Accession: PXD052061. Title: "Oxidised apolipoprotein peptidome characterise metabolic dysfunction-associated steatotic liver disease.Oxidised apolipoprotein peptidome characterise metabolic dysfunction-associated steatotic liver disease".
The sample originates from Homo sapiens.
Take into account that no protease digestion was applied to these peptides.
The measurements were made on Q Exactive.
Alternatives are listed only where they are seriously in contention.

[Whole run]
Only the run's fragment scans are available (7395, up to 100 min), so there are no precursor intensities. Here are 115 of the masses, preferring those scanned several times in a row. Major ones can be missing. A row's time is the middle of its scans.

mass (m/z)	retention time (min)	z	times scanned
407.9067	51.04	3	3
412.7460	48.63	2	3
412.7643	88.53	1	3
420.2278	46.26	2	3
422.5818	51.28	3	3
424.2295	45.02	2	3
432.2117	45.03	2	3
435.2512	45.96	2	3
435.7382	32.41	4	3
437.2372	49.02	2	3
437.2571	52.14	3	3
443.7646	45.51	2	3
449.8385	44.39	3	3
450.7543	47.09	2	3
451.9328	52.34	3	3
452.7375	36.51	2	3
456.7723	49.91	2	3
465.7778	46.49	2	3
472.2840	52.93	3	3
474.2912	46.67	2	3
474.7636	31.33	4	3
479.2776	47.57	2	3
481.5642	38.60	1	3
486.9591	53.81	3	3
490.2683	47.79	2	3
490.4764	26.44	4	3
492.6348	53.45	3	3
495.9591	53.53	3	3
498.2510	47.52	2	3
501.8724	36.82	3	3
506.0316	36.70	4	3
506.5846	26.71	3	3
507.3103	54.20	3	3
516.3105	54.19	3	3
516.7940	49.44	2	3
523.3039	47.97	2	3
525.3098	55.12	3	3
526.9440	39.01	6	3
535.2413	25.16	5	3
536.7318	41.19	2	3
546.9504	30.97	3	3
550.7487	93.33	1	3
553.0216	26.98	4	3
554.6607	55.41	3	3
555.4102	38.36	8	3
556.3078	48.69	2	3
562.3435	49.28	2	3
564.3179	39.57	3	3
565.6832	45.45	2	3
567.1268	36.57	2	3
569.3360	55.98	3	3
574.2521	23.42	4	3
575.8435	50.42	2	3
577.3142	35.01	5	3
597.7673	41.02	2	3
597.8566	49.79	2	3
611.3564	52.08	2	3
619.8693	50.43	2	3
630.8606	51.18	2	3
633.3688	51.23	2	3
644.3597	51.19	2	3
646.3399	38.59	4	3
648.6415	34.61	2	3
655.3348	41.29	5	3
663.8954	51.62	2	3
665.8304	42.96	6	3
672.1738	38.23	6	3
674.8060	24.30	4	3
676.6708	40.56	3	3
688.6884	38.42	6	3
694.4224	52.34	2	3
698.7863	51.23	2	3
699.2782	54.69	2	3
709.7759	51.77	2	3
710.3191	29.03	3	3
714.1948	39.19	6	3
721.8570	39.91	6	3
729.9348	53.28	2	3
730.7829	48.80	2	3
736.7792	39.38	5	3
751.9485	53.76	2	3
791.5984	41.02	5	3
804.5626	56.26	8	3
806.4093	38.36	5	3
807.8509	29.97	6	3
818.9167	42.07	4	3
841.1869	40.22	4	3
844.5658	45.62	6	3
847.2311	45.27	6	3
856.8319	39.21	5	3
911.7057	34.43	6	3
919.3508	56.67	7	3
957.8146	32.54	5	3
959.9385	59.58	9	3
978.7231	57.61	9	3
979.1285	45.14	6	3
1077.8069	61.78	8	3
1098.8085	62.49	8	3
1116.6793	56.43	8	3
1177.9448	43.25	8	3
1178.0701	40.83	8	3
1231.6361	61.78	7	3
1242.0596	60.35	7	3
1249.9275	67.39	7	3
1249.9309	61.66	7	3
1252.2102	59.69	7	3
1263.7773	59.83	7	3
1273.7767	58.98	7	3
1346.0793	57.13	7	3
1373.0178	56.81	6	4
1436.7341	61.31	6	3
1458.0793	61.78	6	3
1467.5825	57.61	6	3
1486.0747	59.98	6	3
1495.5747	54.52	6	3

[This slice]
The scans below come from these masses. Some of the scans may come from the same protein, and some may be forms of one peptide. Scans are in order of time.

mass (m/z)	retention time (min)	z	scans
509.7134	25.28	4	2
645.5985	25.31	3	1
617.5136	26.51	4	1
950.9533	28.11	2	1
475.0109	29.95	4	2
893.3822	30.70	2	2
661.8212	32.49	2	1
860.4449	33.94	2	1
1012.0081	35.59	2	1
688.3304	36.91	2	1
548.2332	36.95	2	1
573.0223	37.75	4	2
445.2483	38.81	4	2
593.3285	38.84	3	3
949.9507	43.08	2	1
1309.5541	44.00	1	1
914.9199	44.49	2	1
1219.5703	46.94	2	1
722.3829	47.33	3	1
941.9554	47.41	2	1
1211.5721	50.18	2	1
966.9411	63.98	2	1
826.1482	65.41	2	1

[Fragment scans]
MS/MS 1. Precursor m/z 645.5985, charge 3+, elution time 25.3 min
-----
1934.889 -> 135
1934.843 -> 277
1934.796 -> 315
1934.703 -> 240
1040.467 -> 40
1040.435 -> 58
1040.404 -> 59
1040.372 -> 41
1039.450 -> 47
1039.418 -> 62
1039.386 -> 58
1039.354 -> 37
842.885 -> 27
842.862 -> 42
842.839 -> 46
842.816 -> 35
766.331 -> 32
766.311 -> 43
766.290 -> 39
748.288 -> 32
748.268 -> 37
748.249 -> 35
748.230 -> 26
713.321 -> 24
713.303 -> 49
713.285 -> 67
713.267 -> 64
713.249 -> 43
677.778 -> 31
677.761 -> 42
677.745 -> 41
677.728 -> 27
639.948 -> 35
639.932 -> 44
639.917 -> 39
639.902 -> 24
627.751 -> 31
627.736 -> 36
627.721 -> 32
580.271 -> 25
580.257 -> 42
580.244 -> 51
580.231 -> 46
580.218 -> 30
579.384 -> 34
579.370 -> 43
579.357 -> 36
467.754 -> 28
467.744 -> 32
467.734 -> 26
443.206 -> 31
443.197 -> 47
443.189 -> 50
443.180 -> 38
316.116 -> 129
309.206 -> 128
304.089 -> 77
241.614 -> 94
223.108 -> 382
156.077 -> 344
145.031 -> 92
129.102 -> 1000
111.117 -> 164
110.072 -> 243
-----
Candidates, best first:
1) SYKMADEAGSEADHEGTH: 0.99
Explained peaks: y1 = 156.077 | y4 = 443.189 | y5 = 580.244 | y7 = 766.311 | y10 = 1039.418 | y13++ = 677.761 | y14++ = 713.285 | y16++ = 842.839 | b10 = 1040.435 | a2 = 223.108 | prec-NH3+++ = 639.917 | internal ADE = 316.116 | Imm-H = 110.072

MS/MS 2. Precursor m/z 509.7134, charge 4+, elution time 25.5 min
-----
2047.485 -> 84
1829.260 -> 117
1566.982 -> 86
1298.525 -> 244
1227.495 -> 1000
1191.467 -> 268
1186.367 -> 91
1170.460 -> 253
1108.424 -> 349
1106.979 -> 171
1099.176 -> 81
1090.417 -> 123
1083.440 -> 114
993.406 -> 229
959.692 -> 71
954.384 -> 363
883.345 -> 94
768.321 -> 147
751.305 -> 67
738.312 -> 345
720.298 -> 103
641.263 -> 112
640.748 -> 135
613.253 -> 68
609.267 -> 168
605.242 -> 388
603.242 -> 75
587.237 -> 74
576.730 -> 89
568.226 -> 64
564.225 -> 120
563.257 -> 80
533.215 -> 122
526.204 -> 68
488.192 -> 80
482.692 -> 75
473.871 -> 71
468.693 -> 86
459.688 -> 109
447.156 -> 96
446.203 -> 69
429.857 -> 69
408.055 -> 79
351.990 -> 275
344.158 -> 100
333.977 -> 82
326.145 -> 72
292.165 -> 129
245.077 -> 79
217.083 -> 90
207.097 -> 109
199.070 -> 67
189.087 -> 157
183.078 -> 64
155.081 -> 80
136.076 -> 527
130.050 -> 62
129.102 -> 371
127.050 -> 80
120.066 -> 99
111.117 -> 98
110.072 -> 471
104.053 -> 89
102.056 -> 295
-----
Candidates, best first:
1) YKMADEAGSEADHEGTHST: 0.99
Explained peaks: y1 = 120.066 | y2 = 207.097 | y3 = 344.158 | y7 = 768.321 | y8 = 883.345 | y9 = 954.384 | y10 = 1083.440 | y11 = 1170.460 | y12 = 1227.495 | y13 = 1298.525 | b2 = 292.165 | b5 = 609.267 | b6 = 738.312 | y1-H2O = 102.056 | y2-H2O = 189.087 | y3-H2O = 326.145 | y6-H2O = 613.253 | y11-H2O++ = 576.730 | y12-H2O++ = 605.242 | y13-H2O++ = 640.748 | b6-H2O = 720.298 | b9-NH3++ = 468.693 | b10-NH3++ = 533.215 | internal SE-H2O = 199.070 | internal SE = 217.083 | internal DE = 245.077 | internal KMAD = 446.203 | internal MADE = 447.156 | Imm-M = 104.053 | Imm-H = 110.072 | Imm-Y = 136.076

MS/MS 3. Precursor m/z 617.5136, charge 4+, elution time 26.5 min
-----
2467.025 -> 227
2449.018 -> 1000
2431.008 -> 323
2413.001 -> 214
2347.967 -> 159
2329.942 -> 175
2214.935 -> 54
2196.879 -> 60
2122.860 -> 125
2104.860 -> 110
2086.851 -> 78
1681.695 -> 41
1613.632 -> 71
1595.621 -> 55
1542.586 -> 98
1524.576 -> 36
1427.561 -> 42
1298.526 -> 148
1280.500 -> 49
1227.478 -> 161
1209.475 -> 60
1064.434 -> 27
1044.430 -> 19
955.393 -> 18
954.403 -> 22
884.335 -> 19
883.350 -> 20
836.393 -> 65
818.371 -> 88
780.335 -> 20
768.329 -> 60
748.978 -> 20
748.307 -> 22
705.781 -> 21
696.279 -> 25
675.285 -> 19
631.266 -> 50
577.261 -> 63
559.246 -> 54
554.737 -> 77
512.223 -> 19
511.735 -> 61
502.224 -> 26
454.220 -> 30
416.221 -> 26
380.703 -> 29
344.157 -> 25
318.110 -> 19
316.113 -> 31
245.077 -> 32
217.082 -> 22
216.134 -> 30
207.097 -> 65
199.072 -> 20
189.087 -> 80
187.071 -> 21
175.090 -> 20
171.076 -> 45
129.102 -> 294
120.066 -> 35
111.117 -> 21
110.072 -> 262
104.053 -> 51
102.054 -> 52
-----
Against scan 2, the neutral mass is about 431.20 Da heavier. The peaks in common include that scan's y1, y2, y3, y7, y8, y9, y12 and y13.
Candidates, best first:
1) ESKSYKMADEAGSEADHEGTHST: 0.99
Explained peaks: y1 = 120.066 | y2 = 207.097 | y3 = 344.157 | y5 = 502.224 | y6 = 631.266 | y7 = 768.329 | y8 = 883.350 | y9 = 954.403 | y12 = 1227.478 | y13 = 1298.526 | y14 = 1427.561 | y15 = 1542.586 | y16 = 1613.632 | y20 = 2122.860 | b2 = 217.082 | b22 = 2347.967 | y12-H2O = 1209.475 | y13-H2O = 1280.500 | y15-H2O = 1524.576 | y16-H2O = 1595.621 | y20-H2O = 2104.860 | b2-H2O = 199.072 | b5-H2O = 577.261 | b7-H2O = 836.393 | b8-H2O++ = 454.220 | b9-H2O++ = 511.735 | b9-NH3++ = 512.223 | b16-H2O = 1681.695 | b22-H2O = 2329.942 | a1 = 102.054 | a2 = 189.087 | prec = 2467.025 | internal AD = 187.071 | internal SK = 216.134 | internal DE = 245.077 | internal ADE = 316.113 | internal MAD = 318.110 | Imm-M = 104.053 | Imm-H = 110.072

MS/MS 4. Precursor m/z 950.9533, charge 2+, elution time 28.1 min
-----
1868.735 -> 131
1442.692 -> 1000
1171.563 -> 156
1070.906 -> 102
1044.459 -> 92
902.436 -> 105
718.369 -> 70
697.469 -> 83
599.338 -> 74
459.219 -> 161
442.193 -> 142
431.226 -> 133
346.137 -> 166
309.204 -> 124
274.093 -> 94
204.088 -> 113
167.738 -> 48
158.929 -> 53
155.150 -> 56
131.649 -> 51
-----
Candidates, best first:
1) SSGNIPSSPTASGGGSPTSPR: 0.60
Explained peaks: y10 = 902.436 | y13 = 1171.563 | y16 = 1442.692 | b4 = 346.137 | b5 = 459.219 | b5-NH3 = 442.193 | a5 = 431.226

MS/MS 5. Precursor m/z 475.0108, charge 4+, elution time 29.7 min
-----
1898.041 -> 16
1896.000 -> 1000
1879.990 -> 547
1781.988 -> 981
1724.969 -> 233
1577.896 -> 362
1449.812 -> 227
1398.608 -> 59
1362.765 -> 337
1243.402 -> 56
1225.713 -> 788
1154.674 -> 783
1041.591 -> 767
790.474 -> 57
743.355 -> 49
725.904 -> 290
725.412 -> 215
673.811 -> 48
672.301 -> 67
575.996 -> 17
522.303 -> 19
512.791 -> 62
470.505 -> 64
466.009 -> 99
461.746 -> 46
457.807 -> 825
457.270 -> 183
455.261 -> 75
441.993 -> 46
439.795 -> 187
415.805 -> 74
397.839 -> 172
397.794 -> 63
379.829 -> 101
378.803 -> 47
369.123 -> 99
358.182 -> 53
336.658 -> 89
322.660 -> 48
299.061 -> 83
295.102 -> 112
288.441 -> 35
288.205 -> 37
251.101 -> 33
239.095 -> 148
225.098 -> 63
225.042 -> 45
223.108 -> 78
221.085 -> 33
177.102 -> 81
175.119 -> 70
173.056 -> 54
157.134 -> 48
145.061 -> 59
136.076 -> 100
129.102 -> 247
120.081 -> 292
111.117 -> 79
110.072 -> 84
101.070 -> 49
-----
Candidates, best first: no confident match

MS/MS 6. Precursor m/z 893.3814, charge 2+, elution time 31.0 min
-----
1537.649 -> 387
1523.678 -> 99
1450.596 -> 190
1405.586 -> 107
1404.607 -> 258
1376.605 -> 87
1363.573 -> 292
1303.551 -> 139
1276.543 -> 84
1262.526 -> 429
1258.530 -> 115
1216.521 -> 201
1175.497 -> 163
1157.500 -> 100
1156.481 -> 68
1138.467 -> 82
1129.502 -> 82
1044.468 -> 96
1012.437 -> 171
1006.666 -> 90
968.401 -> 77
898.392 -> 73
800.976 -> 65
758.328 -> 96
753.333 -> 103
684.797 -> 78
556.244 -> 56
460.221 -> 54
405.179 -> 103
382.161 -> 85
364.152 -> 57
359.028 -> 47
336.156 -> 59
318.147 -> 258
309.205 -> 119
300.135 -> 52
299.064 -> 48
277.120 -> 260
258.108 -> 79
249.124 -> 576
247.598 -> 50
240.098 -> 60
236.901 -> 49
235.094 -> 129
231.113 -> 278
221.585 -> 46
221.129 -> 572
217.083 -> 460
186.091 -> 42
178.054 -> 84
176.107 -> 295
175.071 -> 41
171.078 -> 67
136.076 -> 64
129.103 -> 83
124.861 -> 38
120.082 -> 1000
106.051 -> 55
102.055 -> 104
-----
Candidates, best first:
1) FTSSTSYNRGDSTFES: 0.99
Explained peaks: y1 = 106.051 | y2 = 235.094 | y3 = 382.161 | y8 = 898.392 | y9 = 1012.437 | y10 = 1175.497 | y11 = 1262.526 | y12 = 1363.573 | y13 = 1450.596 | y14 = 1537.649 | b2 = 249.124 | b3 = 336.156 | b9 = 1044.468 | b11 = 1216.521 | b12 = 1303.551 | b13 = 1404.607 | y2-H2O = 217.083 | y3-H2O = 364.152 | y10-H2O = 1157.500 | b2-H2O = 231.113 | b3-H2O = 318.147 | b4-H2O = 405.179 | a2 = 221.129 | a13 = 1376.605 | internal SS = 175.071 | internal FE = 277.120 | Imm-E = 102.055 | Imm-F = 120.082 | Imm-Y = 136.076

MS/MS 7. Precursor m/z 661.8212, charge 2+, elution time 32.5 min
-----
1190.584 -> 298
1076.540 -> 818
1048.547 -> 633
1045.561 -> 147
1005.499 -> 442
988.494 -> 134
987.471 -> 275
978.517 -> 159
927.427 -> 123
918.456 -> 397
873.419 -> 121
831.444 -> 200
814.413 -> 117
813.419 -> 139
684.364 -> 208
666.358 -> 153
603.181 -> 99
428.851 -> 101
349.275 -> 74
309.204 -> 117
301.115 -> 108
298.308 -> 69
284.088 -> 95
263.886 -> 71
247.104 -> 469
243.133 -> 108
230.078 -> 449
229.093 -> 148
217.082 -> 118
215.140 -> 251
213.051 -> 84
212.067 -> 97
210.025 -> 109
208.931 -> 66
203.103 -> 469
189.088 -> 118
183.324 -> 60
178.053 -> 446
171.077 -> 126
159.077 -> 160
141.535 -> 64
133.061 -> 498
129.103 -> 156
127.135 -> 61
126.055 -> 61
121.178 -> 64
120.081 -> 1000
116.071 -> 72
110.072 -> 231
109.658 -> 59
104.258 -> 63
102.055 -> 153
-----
Candidates, best first:
1) EILRGDFSSANN: 0.99
Explained peaks: y1 = 133.061 | y2 = 247.104 | b2 = 243.133 | b6 = 684.364 | b7 = 831.444 | b8 = 918.456 | b9 = 1005.499 | b10 = 1076.540 | b11 = 1190.584 | y2-H2O = 229.093 | y2-NH3 = 230.078 | y3-NH3 = 301.115 | b6-H2O = 666.358 | b7-H2O = 813.419 | b7-NH3 = 814.413 | b9-H2O = 987.471 | a1 = 102.055 | a2 = 215.140 | a10 = 1048.547 | internal SA = 159.077 | Imm-F = 120.081

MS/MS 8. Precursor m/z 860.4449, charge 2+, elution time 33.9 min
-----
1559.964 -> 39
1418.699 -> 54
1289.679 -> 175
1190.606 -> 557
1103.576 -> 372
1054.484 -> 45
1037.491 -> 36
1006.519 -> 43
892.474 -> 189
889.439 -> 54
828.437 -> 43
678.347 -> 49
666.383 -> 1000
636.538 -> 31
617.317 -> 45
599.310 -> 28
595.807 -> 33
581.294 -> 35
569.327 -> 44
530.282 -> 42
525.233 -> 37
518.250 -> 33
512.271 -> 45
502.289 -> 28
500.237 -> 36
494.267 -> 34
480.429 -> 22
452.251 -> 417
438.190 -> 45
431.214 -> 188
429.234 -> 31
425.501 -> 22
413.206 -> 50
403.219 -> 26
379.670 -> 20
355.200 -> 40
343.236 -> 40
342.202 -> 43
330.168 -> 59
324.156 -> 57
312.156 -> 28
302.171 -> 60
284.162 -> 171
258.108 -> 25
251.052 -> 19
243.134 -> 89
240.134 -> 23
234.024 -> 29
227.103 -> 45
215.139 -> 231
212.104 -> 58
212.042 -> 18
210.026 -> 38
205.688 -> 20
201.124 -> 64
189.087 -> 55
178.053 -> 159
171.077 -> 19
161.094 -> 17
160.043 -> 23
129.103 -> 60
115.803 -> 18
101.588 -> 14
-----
Candidates, best first:
1) TSLEVSPNPEPPEKPV: 0.99
Explained peaks: y2 = 215.139 | y3 = 343.236 | y5 = 569.327 | y6 = 666.383 | y8 = 892.474 | y9 = 1006.519 | y10 = 1103.576 | y11 = 1190.606 | y11++ = 595.807 | y12 = 1289.679 | y13 = 1418.699 | b2 = 189.087 | b3 = 302.171 | b4 = 431.214 | b5 = 530.282 | b6 = 617.317 | b2-H2O = 171.077 | b3-H2O = 284.162 | b4-H2O = 413.206 | b5-H2O = 512.271 | b6-H2O = 599.310 | b10-NH3 = 1037.491 | a2 = 161.094 | a4 = 403.219 | a5 = 502.289 | internal SL = 201.124 | internal PN = 212.104 | internal PE = 227.103 | internal LE = 243.134 | internal SLE-H2O = 312.156 | internal PEP = 324.156 | internal SLE = 330.168 | internal LEV = 342.202 | internal PEK = 355.200 | internal SLEV = 429.234 | internal PPEK = 452.251 | internal PEPPEK = 678.347

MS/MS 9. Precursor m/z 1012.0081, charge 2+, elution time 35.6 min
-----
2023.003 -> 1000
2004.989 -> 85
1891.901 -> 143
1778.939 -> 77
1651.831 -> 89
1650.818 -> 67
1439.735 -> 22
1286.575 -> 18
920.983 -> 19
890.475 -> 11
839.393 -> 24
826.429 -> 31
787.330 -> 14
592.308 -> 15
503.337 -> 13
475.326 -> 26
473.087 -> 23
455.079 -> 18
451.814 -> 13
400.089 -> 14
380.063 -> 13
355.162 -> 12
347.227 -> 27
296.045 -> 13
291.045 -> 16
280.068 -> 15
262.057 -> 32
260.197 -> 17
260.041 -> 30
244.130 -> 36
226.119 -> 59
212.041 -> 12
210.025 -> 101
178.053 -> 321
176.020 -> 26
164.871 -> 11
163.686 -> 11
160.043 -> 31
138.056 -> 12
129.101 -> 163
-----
Candidates, best first:
1) (ac)-SDKPDMAEIEKFDKSKL: 0.90
Explained peaks: y2 = 260.197 | y3 = 347.227 | y4 = 475.326 | y14 = 1650.818 | y15 = 1778.939 | b7 = 787.330 | b11 = 1286.575 | b16 = 1891.901 | b3-H2O = 355.162 | prec = 2023.003 | y14 iso1 = 1651.831

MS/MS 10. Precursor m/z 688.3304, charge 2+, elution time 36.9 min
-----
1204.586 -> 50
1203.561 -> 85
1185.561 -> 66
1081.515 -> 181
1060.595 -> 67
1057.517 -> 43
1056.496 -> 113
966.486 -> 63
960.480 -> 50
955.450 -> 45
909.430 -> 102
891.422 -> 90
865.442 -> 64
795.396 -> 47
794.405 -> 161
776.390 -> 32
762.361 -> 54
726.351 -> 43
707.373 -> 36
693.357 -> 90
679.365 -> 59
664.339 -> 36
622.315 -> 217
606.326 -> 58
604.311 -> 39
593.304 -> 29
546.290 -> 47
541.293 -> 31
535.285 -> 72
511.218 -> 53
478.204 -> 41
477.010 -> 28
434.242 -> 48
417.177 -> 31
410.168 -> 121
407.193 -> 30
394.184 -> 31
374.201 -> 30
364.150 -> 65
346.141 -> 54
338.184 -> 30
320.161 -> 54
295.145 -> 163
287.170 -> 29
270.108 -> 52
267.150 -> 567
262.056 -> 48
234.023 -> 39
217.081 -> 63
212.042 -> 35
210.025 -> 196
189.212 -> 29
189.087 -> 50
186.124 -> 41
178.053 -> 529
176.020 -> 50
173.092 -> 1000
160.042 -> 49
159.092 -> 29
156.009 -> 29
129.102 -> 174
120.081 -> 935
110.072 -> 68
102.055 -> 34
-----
Candidates, best first:
1) FFDTASTGKTFPG: 0.99
Explained peaks: y2 = 173.092 | y3 = 320.161 | y6 = 606.326 | y7 = 707.373 | y8 = 794.405 | y9 = 865.442 | y10 = 966.486 | y11 = 1081.515 | b2 = 295.145 | b3 = 410.168 | b4 = 511.218 | b9 = 955.450 | b10 = 1056.496 | b11 = 1203.561 | y8-H2O = 776.390 | b11-H2O = 1185.561 | a2 = 267.150 | internal GK = 186.124 | internal ST = 189.087 | internal DT = 217.081 | internal TGK = 287.170 | internal FDT-H2O = 346.141 | internal FDT = 364.150 | internal STGK = 374.201 | internal GKTF = 434.242 | Imm-F = 120.081

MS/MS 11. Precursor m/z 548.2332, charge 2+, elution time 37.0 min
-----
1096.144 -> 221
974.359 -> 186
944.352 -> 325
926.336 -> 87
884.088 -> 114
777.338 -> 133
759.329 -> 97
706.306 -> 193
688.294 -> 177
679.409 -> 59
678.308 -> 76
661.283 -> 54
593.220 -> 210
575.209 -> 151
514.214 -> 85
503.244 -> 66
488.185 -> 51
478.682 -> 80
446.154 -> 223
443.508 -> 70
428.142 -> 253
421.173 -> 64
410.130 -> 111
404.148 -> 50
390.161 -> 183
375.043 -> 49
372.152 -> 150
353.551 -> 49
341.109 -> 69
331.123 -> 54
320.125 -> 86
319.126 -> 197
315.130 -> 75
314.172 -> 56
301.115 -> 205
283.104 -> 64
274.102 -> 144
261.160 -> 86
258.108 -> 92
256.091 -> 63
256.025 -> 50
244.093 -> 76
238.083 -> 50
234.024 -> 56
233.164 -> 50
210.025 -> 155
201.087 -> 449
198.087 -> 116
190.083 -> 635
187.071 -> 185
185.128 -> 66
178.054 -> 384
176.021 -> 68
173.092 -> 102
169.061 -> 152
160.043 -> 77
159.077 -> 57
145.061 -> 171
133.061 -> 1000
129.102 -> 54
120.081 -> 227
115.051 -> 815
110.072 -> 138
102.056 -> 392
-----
Candidates, best first:
1) SGEGDFLAEGGG: 0.99
Explained peaks: y2 = 133.061 | y3 = 190.083 | y4 = 319.126 | y5 = 390.161 | y6 = 503.244 | b2 = 145.061 | b3 = 274.102 | b4 = 331.123 | b5 = 446.154 | b6 = 593.220 | b7 = 706.306 | b8 = 777.338 | y2-H2O = 115.051 | y4-H2O = 301.115 | y5-H2O = 372.152 | b3-H2O = 256.091 | b5-H2O = 428.142 | b6-H2O = 575.209 | b7-H2O = 688.294 | b8-H2O = 759.329 | a7 = 678.308 | internal GE-CO = 159.077 | internal GE-H2O = 169.061 | internal AE-CO = 173.092 | internal LA = 185.128 | internal GE = 187.071 | internal AE = 201.087 | internal FL-CO = 233.164 | internal GEG = 244.093 | internal AEG = 258.108 | internal FL = 261.160 | internal LAE = 314.172 | internal AEGG = 315.130 | internal GDF = 320.125 | Imm-E = 102.056 | Imm-F = 120.081

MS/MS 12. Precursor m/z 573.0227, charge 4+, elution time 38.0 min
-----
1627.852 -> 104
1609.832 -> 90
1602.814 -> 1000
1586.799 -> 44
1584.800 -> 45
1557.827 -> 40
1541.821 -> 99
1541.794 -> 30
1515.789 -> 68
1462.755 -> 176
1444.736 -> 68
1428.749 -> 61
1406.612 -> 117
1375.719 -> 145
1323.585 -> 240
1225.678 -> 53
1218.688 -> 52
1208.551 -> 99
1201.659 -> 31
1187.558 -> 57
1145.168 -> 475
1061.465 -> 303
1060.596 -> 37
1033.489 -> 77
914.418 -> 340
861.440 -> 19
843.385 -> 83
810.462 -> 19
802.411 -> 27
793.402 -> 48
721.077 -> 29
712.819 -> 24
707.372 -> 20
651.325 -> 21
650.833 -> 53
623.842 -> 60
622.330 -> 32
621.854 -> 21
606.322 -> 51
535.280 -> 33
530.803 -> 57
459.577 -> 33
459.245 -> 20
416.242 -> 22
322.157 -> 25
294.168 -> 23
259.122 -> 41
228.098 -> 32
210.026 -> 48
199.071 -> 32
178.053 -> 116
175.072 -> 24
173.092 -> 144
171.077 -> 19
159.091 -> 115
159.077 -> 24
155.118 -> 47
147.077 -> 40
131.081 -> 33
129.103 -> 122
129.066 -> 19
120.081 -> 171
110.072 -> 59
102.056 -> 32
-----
Against scan 10, the neutral mass is about 913.42 Da heavier. The peaks in common include scan 10's y2, y6 and y7. Moved by the same mass: scan 10's b2 to 1208.551 (b10 here), b3 to 1323.585 (b11 here).
Candidates, best first:
1) HRHPDEAAFFDTASTGKTFPG: 0.99
Explained peaks: y2 = 173.092 | y6 = 606.322 | y7 = 707.372 | b2 = 294.168 | b5++ = 322.157 | b7 = 843.385 | b8 = 914.418 | b10 = 1208.551 | b11 = 1323.585 | b12++ = 712.819 | b12-H2O = 1406.612 | Imm-E = 102.056 | Imm-H = 110.072 | Imm-F = 120.081

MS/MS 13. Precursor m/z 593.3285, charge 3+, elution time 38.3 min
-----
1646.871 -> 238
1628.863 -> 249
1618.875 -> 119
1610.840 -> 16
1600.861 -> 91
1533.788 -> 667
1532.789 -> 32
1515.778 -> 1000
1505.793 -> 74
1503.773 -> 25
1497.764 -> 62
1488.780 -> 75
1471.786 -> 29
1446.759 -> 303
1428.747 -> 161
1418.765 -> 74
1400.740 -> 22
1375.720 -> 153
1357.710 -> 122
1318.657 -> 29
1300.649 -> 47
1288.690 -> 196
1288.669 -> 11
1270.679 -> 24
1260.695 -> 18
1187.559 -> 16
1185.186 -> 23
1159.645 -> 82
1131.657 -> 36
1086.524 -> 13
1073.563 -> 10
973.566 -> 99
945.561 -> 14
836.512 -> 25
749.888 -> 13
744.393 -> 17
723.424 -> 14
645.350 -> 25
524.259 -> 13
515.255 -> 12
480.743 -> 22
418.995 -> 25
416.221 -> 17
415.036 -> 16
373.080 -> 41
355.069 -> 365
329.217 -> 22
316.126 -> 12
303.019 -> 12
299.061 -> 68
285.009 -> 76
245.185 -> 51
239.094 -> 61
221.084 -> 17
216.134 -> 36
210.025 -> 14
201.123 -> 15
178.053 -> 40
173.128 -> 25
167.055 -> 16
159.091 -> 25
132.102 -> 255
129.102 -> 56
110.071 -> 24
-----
Candidates, best first:
1) SKITHRIHWESASLL: 0.99
Explained peaks: y1 = 132.102 | y2 = 245.185 | b2 = 216.134 | b3 = 329.217 | b6 = 723.424 | b7 = 836.512 | b8 = 973.566 | b9 = 1159.645 | b10 = 1288.690 | b11 = 1375.720 | b12 = 1446.759 | b13 = 1533.788 | b14 = 1646.871 | b10-H2O = 1270.679 | b11-H2O = 1357.710 | b12-H2O = 1428.747 | b13-H2O = 1515.778 | b14-H2O = 1628.863 | a9 = 1131.657 | a10 = 1260.695 | a12 = 1418.765 | a13 = 1505.793 | a14 = 1618.875 | internal SL-CO = 173.128 | internal SL = 201.123 | internal WE = 316.126 | Imm-H = 110.071 | Imm-W = 159.091

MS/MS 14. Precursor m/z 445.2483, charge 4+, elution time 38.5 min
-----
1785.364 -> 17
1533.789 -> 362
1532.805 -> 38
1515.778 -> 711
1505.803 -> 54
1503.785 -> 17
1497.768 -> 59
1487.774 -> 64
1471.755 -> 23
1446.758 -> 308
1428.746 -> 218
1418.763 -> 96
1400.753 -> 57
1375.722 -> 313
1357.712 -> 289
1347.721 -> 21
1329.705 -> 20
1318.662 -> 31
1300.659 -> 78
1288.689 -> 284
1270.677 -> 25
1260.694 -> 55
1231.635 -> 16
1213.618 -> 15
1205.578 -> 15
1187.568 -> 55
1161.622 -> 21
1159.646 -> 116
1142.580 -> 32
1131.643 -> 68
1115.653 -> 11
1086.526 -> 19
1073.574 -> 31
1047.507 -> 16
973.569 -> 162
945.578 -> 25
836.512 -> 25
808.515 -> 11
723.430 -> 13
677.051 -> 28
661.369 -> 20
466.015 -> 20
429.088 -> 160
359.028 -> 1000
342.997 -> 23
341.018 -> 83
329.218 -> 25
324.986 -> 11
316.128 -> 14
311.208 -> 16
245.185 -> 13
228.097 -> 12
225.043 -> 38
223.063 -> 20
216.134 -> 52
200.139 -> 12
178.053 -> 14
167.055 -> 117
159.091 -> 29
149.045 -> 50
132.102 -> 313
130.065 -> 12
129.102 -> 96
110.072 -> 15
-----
The same neutral mass as scan 13, at another charge and at about the same time. The peaks in common include that scan's b8, b9, b10, b11, b12, b13, y1 and y2.
Candidates, best first:
1) SKITHRIHWESASLL: 0.99
Explained peaks: y1 = 132.102 | y2 = 245.185 | b2 = 216.134 | b3 = 329.218 | b6 = 723.430 | b7 = 836.512 | b8 = 973.569 | b9 = 1159.646 | b10 = 1288.689 | b11 = 1375.722 | b12 = 1446.758 | b13 = 1533.789 | b3-H2O = 311.208 | b10-H2O = 1270.677 | b11-H2O = 1357.712 | b12-H2O = 1428.746 | b13-H2O = 1515.778 | a7 = 808.515 | a8 = 945.578 | a10 = 1260.694 | a11 = 1347.721 | a12 = 1418.763 | a13 = 1505.803 | internal WE = 316.128 | Imm-H = 110.072 | Imm-W = 159.091

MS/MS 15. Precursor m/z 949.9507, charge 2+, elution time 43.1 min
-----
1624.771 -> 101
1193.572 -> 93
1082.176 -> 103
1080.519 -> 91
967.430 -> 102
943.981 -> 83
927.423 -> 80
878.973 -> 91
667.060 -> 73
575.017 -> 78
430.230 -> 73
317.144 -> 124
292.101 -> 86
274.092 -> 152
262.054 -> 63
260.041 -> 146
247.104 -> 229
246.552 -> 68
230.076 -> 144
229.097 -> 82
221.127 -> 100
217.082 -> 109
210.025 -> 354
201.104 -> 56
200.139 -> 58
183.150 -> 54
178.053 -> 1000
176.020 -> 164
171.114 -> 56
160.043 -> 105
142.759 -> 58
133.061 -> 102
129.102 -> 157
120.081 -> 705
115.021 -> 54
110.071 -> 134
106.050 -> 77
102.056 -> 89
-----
Candidates, best first:
1) TTNIM(ox)EILRGDFSSANN: 0.90
Explained peaks: y1 = 133.061 | y2 = 247.104 | y9 = 967.430 | y10 = 1080.519 | y11 = 1193.572 | b3 = 317.144 | b4 = 430.230 | y2-NH3 = 230.076 | Imm-E = 102.056 | Imm-F = 120.081

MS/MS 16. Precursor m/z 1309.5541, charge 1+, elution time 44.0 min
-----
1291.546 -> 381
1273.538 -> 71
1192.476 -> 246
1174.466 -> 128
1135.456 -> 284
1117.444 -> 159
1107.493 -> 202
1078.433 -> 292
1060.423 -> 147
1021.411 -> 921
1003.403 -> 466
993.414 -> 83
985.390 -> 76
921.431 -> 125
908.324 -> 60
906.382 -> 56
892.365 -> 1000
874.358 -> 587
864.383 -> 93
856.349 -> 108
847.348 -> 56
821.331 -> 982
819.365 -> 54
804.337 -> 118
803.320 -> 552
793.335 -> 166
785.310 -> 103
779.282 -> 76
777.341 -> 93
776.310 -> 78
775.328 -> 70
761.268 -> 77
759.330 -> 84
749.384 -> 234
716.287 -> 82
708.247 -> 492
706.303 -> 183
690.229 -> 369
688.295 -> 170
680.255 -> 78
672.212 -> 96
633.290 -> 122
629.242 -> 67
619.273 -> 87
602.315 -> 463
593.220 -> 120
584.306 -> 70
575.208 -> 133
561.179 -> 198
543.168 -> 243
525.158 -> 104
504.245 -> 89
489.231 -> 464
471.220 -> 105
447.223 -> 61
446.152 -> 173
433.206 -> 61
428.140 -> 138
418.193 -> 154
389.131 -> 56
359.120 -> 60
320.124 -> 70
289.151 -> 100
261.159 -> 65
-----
Candidates, best first:
1) DSGEGDFLAEGGGV: 0.99
Explained peaks: y4 = 289.151 | y5 = 418.193 | y6 = 489.231 | y7 = 602.315 | y8 = 749.384 | y10 = 921.431 | y12 = 1107.493 | b4 = 389.131 | b5 = 446.152 | b6 = 561.179 | b7 = 708.247 | b8 = 821.331 | b9 = 892.365 | b10 = 1021.411 | b11 = 1078.433 | b12 = 1135.456 | b13 = 1192.476 | y7-H2O = 584.306 | b8-H2O = 803.320 | b9-H2O = 874.358 | b10-H2O = 1003.403 | b11-H2O = 1060.423 | b12-H2O = 1117.444 | b13-H2O = 1174.466 | a7 = 680.255 | a8 = 793.335 | a10 = 993.414 | prec-H2O = 1291.546 | internal FL = 261.159 | internal GDF = 320.124 | internal GEGD = 359.120 | internal GDFL = 433.206 | internal DFLA = 447.223

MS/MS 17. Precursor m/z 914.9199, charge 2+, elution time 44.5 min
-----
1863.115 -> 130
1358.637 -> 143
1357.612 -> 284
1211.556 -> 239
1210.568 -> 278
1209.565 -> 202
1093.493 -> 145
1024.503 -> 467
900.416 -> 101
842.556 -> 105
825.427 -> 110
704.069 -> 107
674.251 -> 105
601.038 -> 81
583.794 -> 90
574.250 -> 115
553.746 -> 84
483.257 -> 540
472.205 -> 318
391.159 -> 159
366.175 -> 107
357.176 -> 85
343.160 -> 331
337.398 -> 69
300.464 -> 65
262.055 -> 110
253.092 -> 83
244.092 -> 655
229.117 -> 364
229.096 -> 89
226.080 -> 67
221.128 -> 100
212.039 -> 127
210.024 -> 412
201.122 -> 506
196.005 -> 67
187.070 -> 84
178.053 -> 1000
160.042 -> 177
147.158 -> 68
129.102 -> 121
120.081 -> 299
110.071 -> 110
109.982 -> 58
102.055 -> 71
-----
Candidates, best first:
1) DINEFGEAENNIHDLV: 0.90
Explained peaks: y4 = 483.257 | y9 = 1024.503 | y11 = 1210.568 | b2 = 229.117 | b3 = 343.160 | b4 = 472.205 | a2 = 201.122 | internal INE = 357.176 | internal IHD = 366.175 | internal NEF = 391.159 | Imm-E = 102.055 | Imm-H = 110.071 | Imm-F = 120.081

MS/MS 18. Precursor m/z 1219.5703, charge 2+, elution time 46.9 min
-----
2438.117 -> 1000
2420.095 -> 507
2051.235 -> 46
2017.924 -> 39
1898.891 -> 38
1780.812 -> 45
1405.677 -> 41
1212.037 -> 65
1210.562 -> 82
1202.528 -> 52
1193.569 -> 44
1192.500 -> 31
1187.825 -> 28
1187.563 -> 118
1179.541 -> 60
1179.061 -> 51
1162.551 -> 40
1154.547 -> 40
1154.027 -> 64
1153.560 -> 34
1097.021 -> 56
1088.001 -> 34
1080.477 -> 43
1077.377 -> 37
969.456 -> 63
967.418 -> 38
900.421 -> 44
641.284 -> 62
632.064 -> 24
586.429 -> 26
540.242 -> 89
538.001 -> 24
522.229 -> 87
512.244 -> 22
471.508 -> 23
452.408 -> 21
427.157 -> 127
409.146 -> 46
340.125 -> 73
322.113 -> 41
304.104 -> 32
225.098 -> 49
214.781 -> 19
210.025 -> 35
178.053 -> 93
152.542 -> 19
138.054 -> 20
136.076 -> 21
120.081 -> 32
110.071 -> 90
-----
Against scan 15, the neutral mass is about 539.24 Da heavier. Recurring here: that scan's y9 and y11. Moved by the same mass: that scan's b4 to 969.456 (b9 here).
Candidates, best first:
1) DSHSLTTNIM(ox)EILRGDFSSANN: 0.90
Explained peaks: y9 = 967.418 | y11 = 1193.569 | y17 = 1898.891 | b3 = 340.125 | b4 = 427.157 | b5 = 540.242 | b6 = 641.284 | b9 = 969.456 | b16++ = 900.421 | b21++ = 1153.560 | y16-NH3 = 1780.812 | b3-H2O = 322.113 | b4-H2O = 409.146 | b5-H2O = 522.229 | b20-NH3++ = 1088.001 | a5 = 512.244 | prec-CH4SO++ = 1187.563 | prec-H2O++ = 1210.562 | prec = 2438.117 | Imm-H = 110.071 | Imm-F = 120.081

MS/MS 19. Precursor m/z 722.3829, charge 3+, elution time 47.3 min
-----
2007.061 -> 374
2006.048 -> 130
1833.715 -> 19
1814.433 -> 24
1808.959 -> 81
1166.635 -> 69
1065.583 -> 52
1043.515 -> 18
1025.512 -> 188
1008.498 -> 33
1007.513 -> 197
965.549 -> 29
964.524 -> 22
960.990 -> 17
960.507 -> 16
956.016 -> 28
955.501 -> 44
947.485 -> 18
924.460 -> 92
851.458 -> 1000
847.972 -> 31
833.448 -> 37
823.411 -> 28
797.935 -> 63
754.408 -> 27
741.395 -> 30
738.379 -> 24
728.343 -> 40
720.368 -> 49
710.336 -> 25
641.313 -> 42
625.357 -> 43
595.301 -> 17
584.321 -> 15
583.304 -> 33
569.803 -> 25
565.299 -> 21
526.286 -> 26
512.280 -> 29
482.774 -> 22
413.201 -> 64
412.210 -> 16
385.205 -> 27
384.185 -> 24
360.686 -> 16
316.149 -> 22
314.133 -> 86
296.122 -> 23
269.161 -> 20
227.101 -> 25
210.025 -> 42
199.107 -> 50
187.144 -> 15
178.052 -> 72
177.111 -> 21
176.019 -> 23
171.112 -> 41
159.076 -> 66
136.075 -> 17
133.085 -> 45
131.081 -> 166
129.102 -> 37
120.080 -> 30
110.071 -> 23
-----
Candidates, best first:
1) SAPTDVLDSLTTIPELKDHL: 0.99
Explained peaks: y2 = 269.161 | y3 = 384.185 | y4 = 512.280 | y5 = 625.357 | y6 = 754.408 | y7 = 851.458 | y8++ = 482.774 | y9 = 1065.583 | y10 = 1166.635 | y13++ = 741.395 | y14++ = 797.935 | y16 = 1808.959 | y17++ = 955.501 | y18 = 2007.061 | b2 = 159.076 | y7-H2O = 833.448 | a2 = 131.081 | internal PT-CO = 171.112 | internal PT = 199.107 | internal PE = 227.101 | internal PTD-H2O = 296.122 | internal PTD = 314.133 | internal TDV = 316.149 | internal PTDV = 413.201 | internal PTDVL = 526.286 | internal PELKD = 583.304 | internal PTDVLD = 641.313 | internal PELKDH = 720.368 | Imm-H = 110.071

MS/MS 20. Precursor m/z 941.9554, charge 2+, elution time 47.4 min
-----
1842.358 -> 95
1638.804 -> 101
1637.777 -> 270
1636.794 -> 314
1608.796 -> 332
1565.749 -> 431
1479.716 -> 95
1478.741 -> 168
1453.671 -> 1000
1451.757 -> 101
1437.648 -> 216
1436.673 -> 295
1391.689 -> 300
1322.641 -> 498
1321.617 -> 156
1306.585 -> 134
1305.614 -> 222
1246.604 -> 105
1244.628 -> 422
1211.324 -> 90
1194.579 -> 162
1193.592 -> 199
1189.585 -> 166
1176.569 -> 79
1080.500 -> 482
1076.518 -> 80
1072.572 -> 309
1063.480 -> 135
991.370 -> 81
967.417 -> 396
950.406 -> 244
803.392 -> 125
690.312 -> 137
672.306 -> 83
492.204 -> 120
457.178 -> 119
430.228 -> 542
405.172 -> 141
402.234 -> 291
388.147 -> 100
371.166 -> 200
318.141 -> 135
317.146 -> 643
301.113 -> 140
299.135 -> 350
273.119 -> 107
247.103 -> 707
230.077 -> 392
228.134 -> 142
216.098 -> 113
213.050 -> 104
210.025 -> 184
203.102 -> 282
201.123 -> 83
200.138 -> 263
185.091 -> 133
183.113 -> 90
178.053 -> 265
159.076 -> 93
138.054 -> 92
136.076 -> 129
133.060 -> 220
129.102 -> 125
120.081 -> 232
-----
Relative to scan 15, the neutral mass is about 15.99 Da lighter. Shared peaks include that scan's b3, b4, y1, y2, y9, y10 and y11.
Candidates, best first:
1) TTNIMEILRGDFSSANN: 0.99
Explained peaks: y1 = 133.060 | y2 = 247.103 | y3 = 318.141 | y4 = 405.172 | y5 = 492.204 | y9 = 967.417 | y10 = 1080.500 | y11 = 1193.592 | y12 = 1322.641 | y13 = 1453.671 | b2 = 203.102 | b3 = 317.146 | b4 = 430.228 | b6 = 690.312 | b7 = 803.392 | b9 = 1072.572 | b11 = 1244.628 | b12 = 1391.689 | b13 = 1478.741 | b14 = 1565.749 | b15 = 1636.794 | y2-NH3 = 230.077 | y3-NH3 = 301.113 | y4-NH3 = 388.147 | y9-NH3 = 950.406 | y10-NH3 = 1063.480 | y11-NH3 = 1176.569 | y12-NH3 = 1305.614 | b2-H2O = 185.091 | b3-H2O = 299.135 | b6-H2O = 672.306 | a4 = 402.234 | a15 = 1608.796 | internal SA = 159.076 | internal NI-CO = 200.138 | internal TN = 216.098 | internal NI = 228.134 | internal SAN = 273.119 | Imm-F = 120.081

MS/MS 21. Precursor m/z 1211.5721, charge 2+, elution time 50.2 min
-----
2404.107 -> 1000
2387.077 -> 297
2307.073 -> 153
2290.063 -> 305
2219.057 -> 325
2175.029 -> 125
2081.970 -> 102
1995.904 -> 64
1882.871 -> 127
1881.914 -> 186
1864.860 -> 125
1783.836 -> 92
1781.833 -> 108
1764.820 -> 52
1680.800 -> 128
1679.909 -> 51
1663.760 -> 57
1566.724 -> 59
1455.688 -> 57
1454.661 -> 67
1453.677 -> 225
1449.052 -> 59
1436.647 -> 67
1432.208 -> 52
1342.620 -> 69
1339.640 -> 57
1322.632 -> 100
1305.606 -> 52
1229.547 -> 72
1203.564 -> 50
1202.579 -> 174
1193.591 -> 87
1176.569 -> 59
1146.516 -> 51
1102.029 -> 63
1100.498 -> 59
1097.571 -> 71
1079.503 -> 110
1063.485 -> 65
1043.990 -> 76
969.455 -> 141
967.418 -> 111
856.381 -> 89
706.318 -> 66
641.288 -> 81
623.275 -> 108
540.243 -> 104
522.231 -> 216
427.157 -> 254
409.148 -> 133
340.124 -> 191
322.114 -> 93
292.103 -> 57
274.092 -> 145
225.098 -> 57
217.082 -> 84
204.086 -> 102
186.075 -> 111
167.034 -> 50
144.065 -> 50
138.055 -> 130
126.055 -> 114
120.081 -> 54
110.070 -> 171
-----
Relative to scan 18, the neutral mass is about 16.00 Da lighter. Shared peaks include scan 18's b3, b4, b5, b6, b9, y9 and y11. Shifted by that mass: that scan's y17 to 1882.871.
Candidates, best first:
1) DSHSLTTNIMEILRGDFSSANN: 0.99
Explained peaks: y9 = 967.418 | y11 = 1193.591 | y12 = 1322.632 | y13 = 1453.677 | y15 = 1680.800 | y16 = 1781.833 | y17 = 1882.871 | y21 = 2307.073 | b3 = 340.124 | b4 = 427.157 | b5 = 540.243 | b6 = 641.288 | b8 = 856.381 | b9 = 969.455 | b10 = 1100.498 | b11 = 1229.547 | b12 = 1342.620 | b13 = 1455.688 | b16 = 1783.836 | b21 = 2290.063 | y10-NH3 = 1063.485 | y11-NH3 = 1176.569 | y12-NH3 = 1305.606 | y13-NH3 = 1436.647 | y15-NH3 = 1663.760 | y16-NH3 = 1764.820 | y17-H2O = 1864.860 | y20-NH3++ = 1102.029 | b3-H2O = 322.114 | b4-H2O = 409.148 | b5-H2O = 522.231 | b6-H2O = 623.275 | b19-H2O++ = 1043.990 | b20-H2O++ = 1079.503 | prec-H2O++ = 1202.579 | internal SH = 225.098 | Imm-H = 110.070 | Imm-F = 120.081

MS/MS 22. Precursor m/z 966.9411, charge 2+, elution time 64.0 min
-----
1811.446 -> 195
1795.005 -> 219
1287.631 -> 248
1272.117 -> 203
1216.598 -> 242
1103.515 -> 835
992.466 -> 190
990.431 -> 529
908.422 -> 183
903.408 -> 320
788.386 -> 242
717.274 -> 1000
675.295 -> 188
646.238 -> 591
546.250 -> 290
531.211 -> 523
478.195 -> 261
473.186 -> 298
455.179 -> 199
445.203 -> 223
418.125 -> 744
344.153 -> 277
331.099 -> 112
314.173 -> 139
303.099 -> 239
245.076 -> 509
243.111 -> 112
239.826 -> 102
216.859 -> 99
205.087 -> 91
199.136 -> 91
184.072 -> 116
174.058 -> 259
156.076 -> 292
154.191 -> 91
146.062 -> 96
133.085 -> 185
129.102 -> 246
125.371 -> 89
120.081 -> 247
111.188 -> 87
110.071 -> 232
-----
Candidates, best first:
1) (ac)-MEDLDALLSDLETTTSH: 0.99
Explained peaks: y1 = 156.076 | y2 = 243.111 | y3 = 344.153 | y4 = 445.203 | y5 = 546.250 | y6 = 675.295 | y7 = 788.386 | y8 = 903.408 | y9 = 990.431 | y10 = 1103.515 | y11 = 1216.598 | y12 = 1287.631 | b1 = 174.058 | b2 = 303.099 | b3 = 418.125 | b4 = 531.211 | b5 = 646.238 | b6 = 717.274 | a1 = 146.062 | internal ED = 245.076 | internal EDLD = 473.186 | Imm-H = 110.071

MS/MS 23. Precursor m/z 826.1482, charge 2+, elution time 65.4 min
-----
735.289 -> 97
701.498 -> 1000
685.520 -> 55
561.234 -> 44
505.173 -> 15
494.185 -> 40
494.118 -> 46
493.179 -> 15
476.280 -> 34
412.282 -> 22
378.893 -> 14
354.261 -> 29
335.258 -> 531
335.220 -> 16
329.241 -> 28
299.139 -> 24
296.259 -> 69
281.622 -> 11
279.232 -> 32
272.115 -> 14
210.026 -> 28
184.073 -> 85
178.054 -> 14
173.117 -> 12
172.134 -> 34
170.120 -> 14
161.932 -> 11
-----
Candidates, best first: unidentified

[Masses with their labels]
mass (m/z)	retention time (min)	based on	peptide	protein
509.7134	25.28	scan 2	YKMADEAGSEADHEGTHST	FGA
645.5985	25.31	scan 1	SYKMADEAGSEADHEGTH	FGA
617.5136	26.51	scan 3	ESKSYKMADEAGSEADHEGTHST	FGA
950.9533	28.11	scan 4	SSGNIPSSPTASGGGSPTSPR (uncertain)	BIN2, if the peptide is right
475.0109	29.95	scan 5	unknown	-
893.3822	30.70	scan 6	FTSSTSYNRGDSTFES	FGA
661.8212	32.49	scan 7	EILRGDFSSANN	FGA
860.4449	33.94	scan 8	TSLEVSPNPEPPEKPV	BIN2
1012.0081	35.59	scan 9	(ac)-SDKPDMAEIEKFDKSKL	TMSB4X
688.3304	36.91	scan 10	FFDTASTGKTFPG	FGA
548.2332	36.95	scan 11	SGEGDFLAEGGG	FGA
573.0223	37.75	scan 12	HRHPDEAAFFDTASTGKTFPG	FGA
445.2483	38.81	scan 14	SKITHRIHWESASLL	C3
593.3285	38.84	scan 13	SKITHRIHWESASLL	C3
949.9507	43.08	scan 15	TTNIM(ox)EILRGDFSSANN	FGA
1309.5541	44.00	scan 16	DSGEGDFLAEGGGV	FGA
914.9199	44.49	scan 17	DINEFGEAENNIHDLV	TUBB1
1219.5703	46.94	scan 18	DSHSLTTNIM(ox)EILRGDFSSANN	FGA
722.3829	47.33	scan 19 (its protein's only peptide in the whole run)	SAPTDVLDSLTTIPELKDHL	FERMT3 (rests on one peptide)
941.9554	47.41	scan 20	TTNIMEILRGDFSSANN	FGA
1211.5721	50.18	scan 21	DSHSLTTNIMEILRGDFSSANN	FGA
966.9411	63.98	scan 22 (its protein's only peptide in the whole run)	(ac)-MEDLDALLSDLETTTSH	TGFB1I1 (rests on one peptide)
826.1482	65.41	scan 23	unknown	-

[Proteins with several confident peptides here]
- Scans 1, 2, 3, 6, 7, 10, 11, 12, 15, 16, 18, 20 and 21: 11 peptides of Fibrinogen alpha chain (FGA, P02671). These scans cover residues 21-34, 101-122, 511-531 and 583-619 of its 866 residues.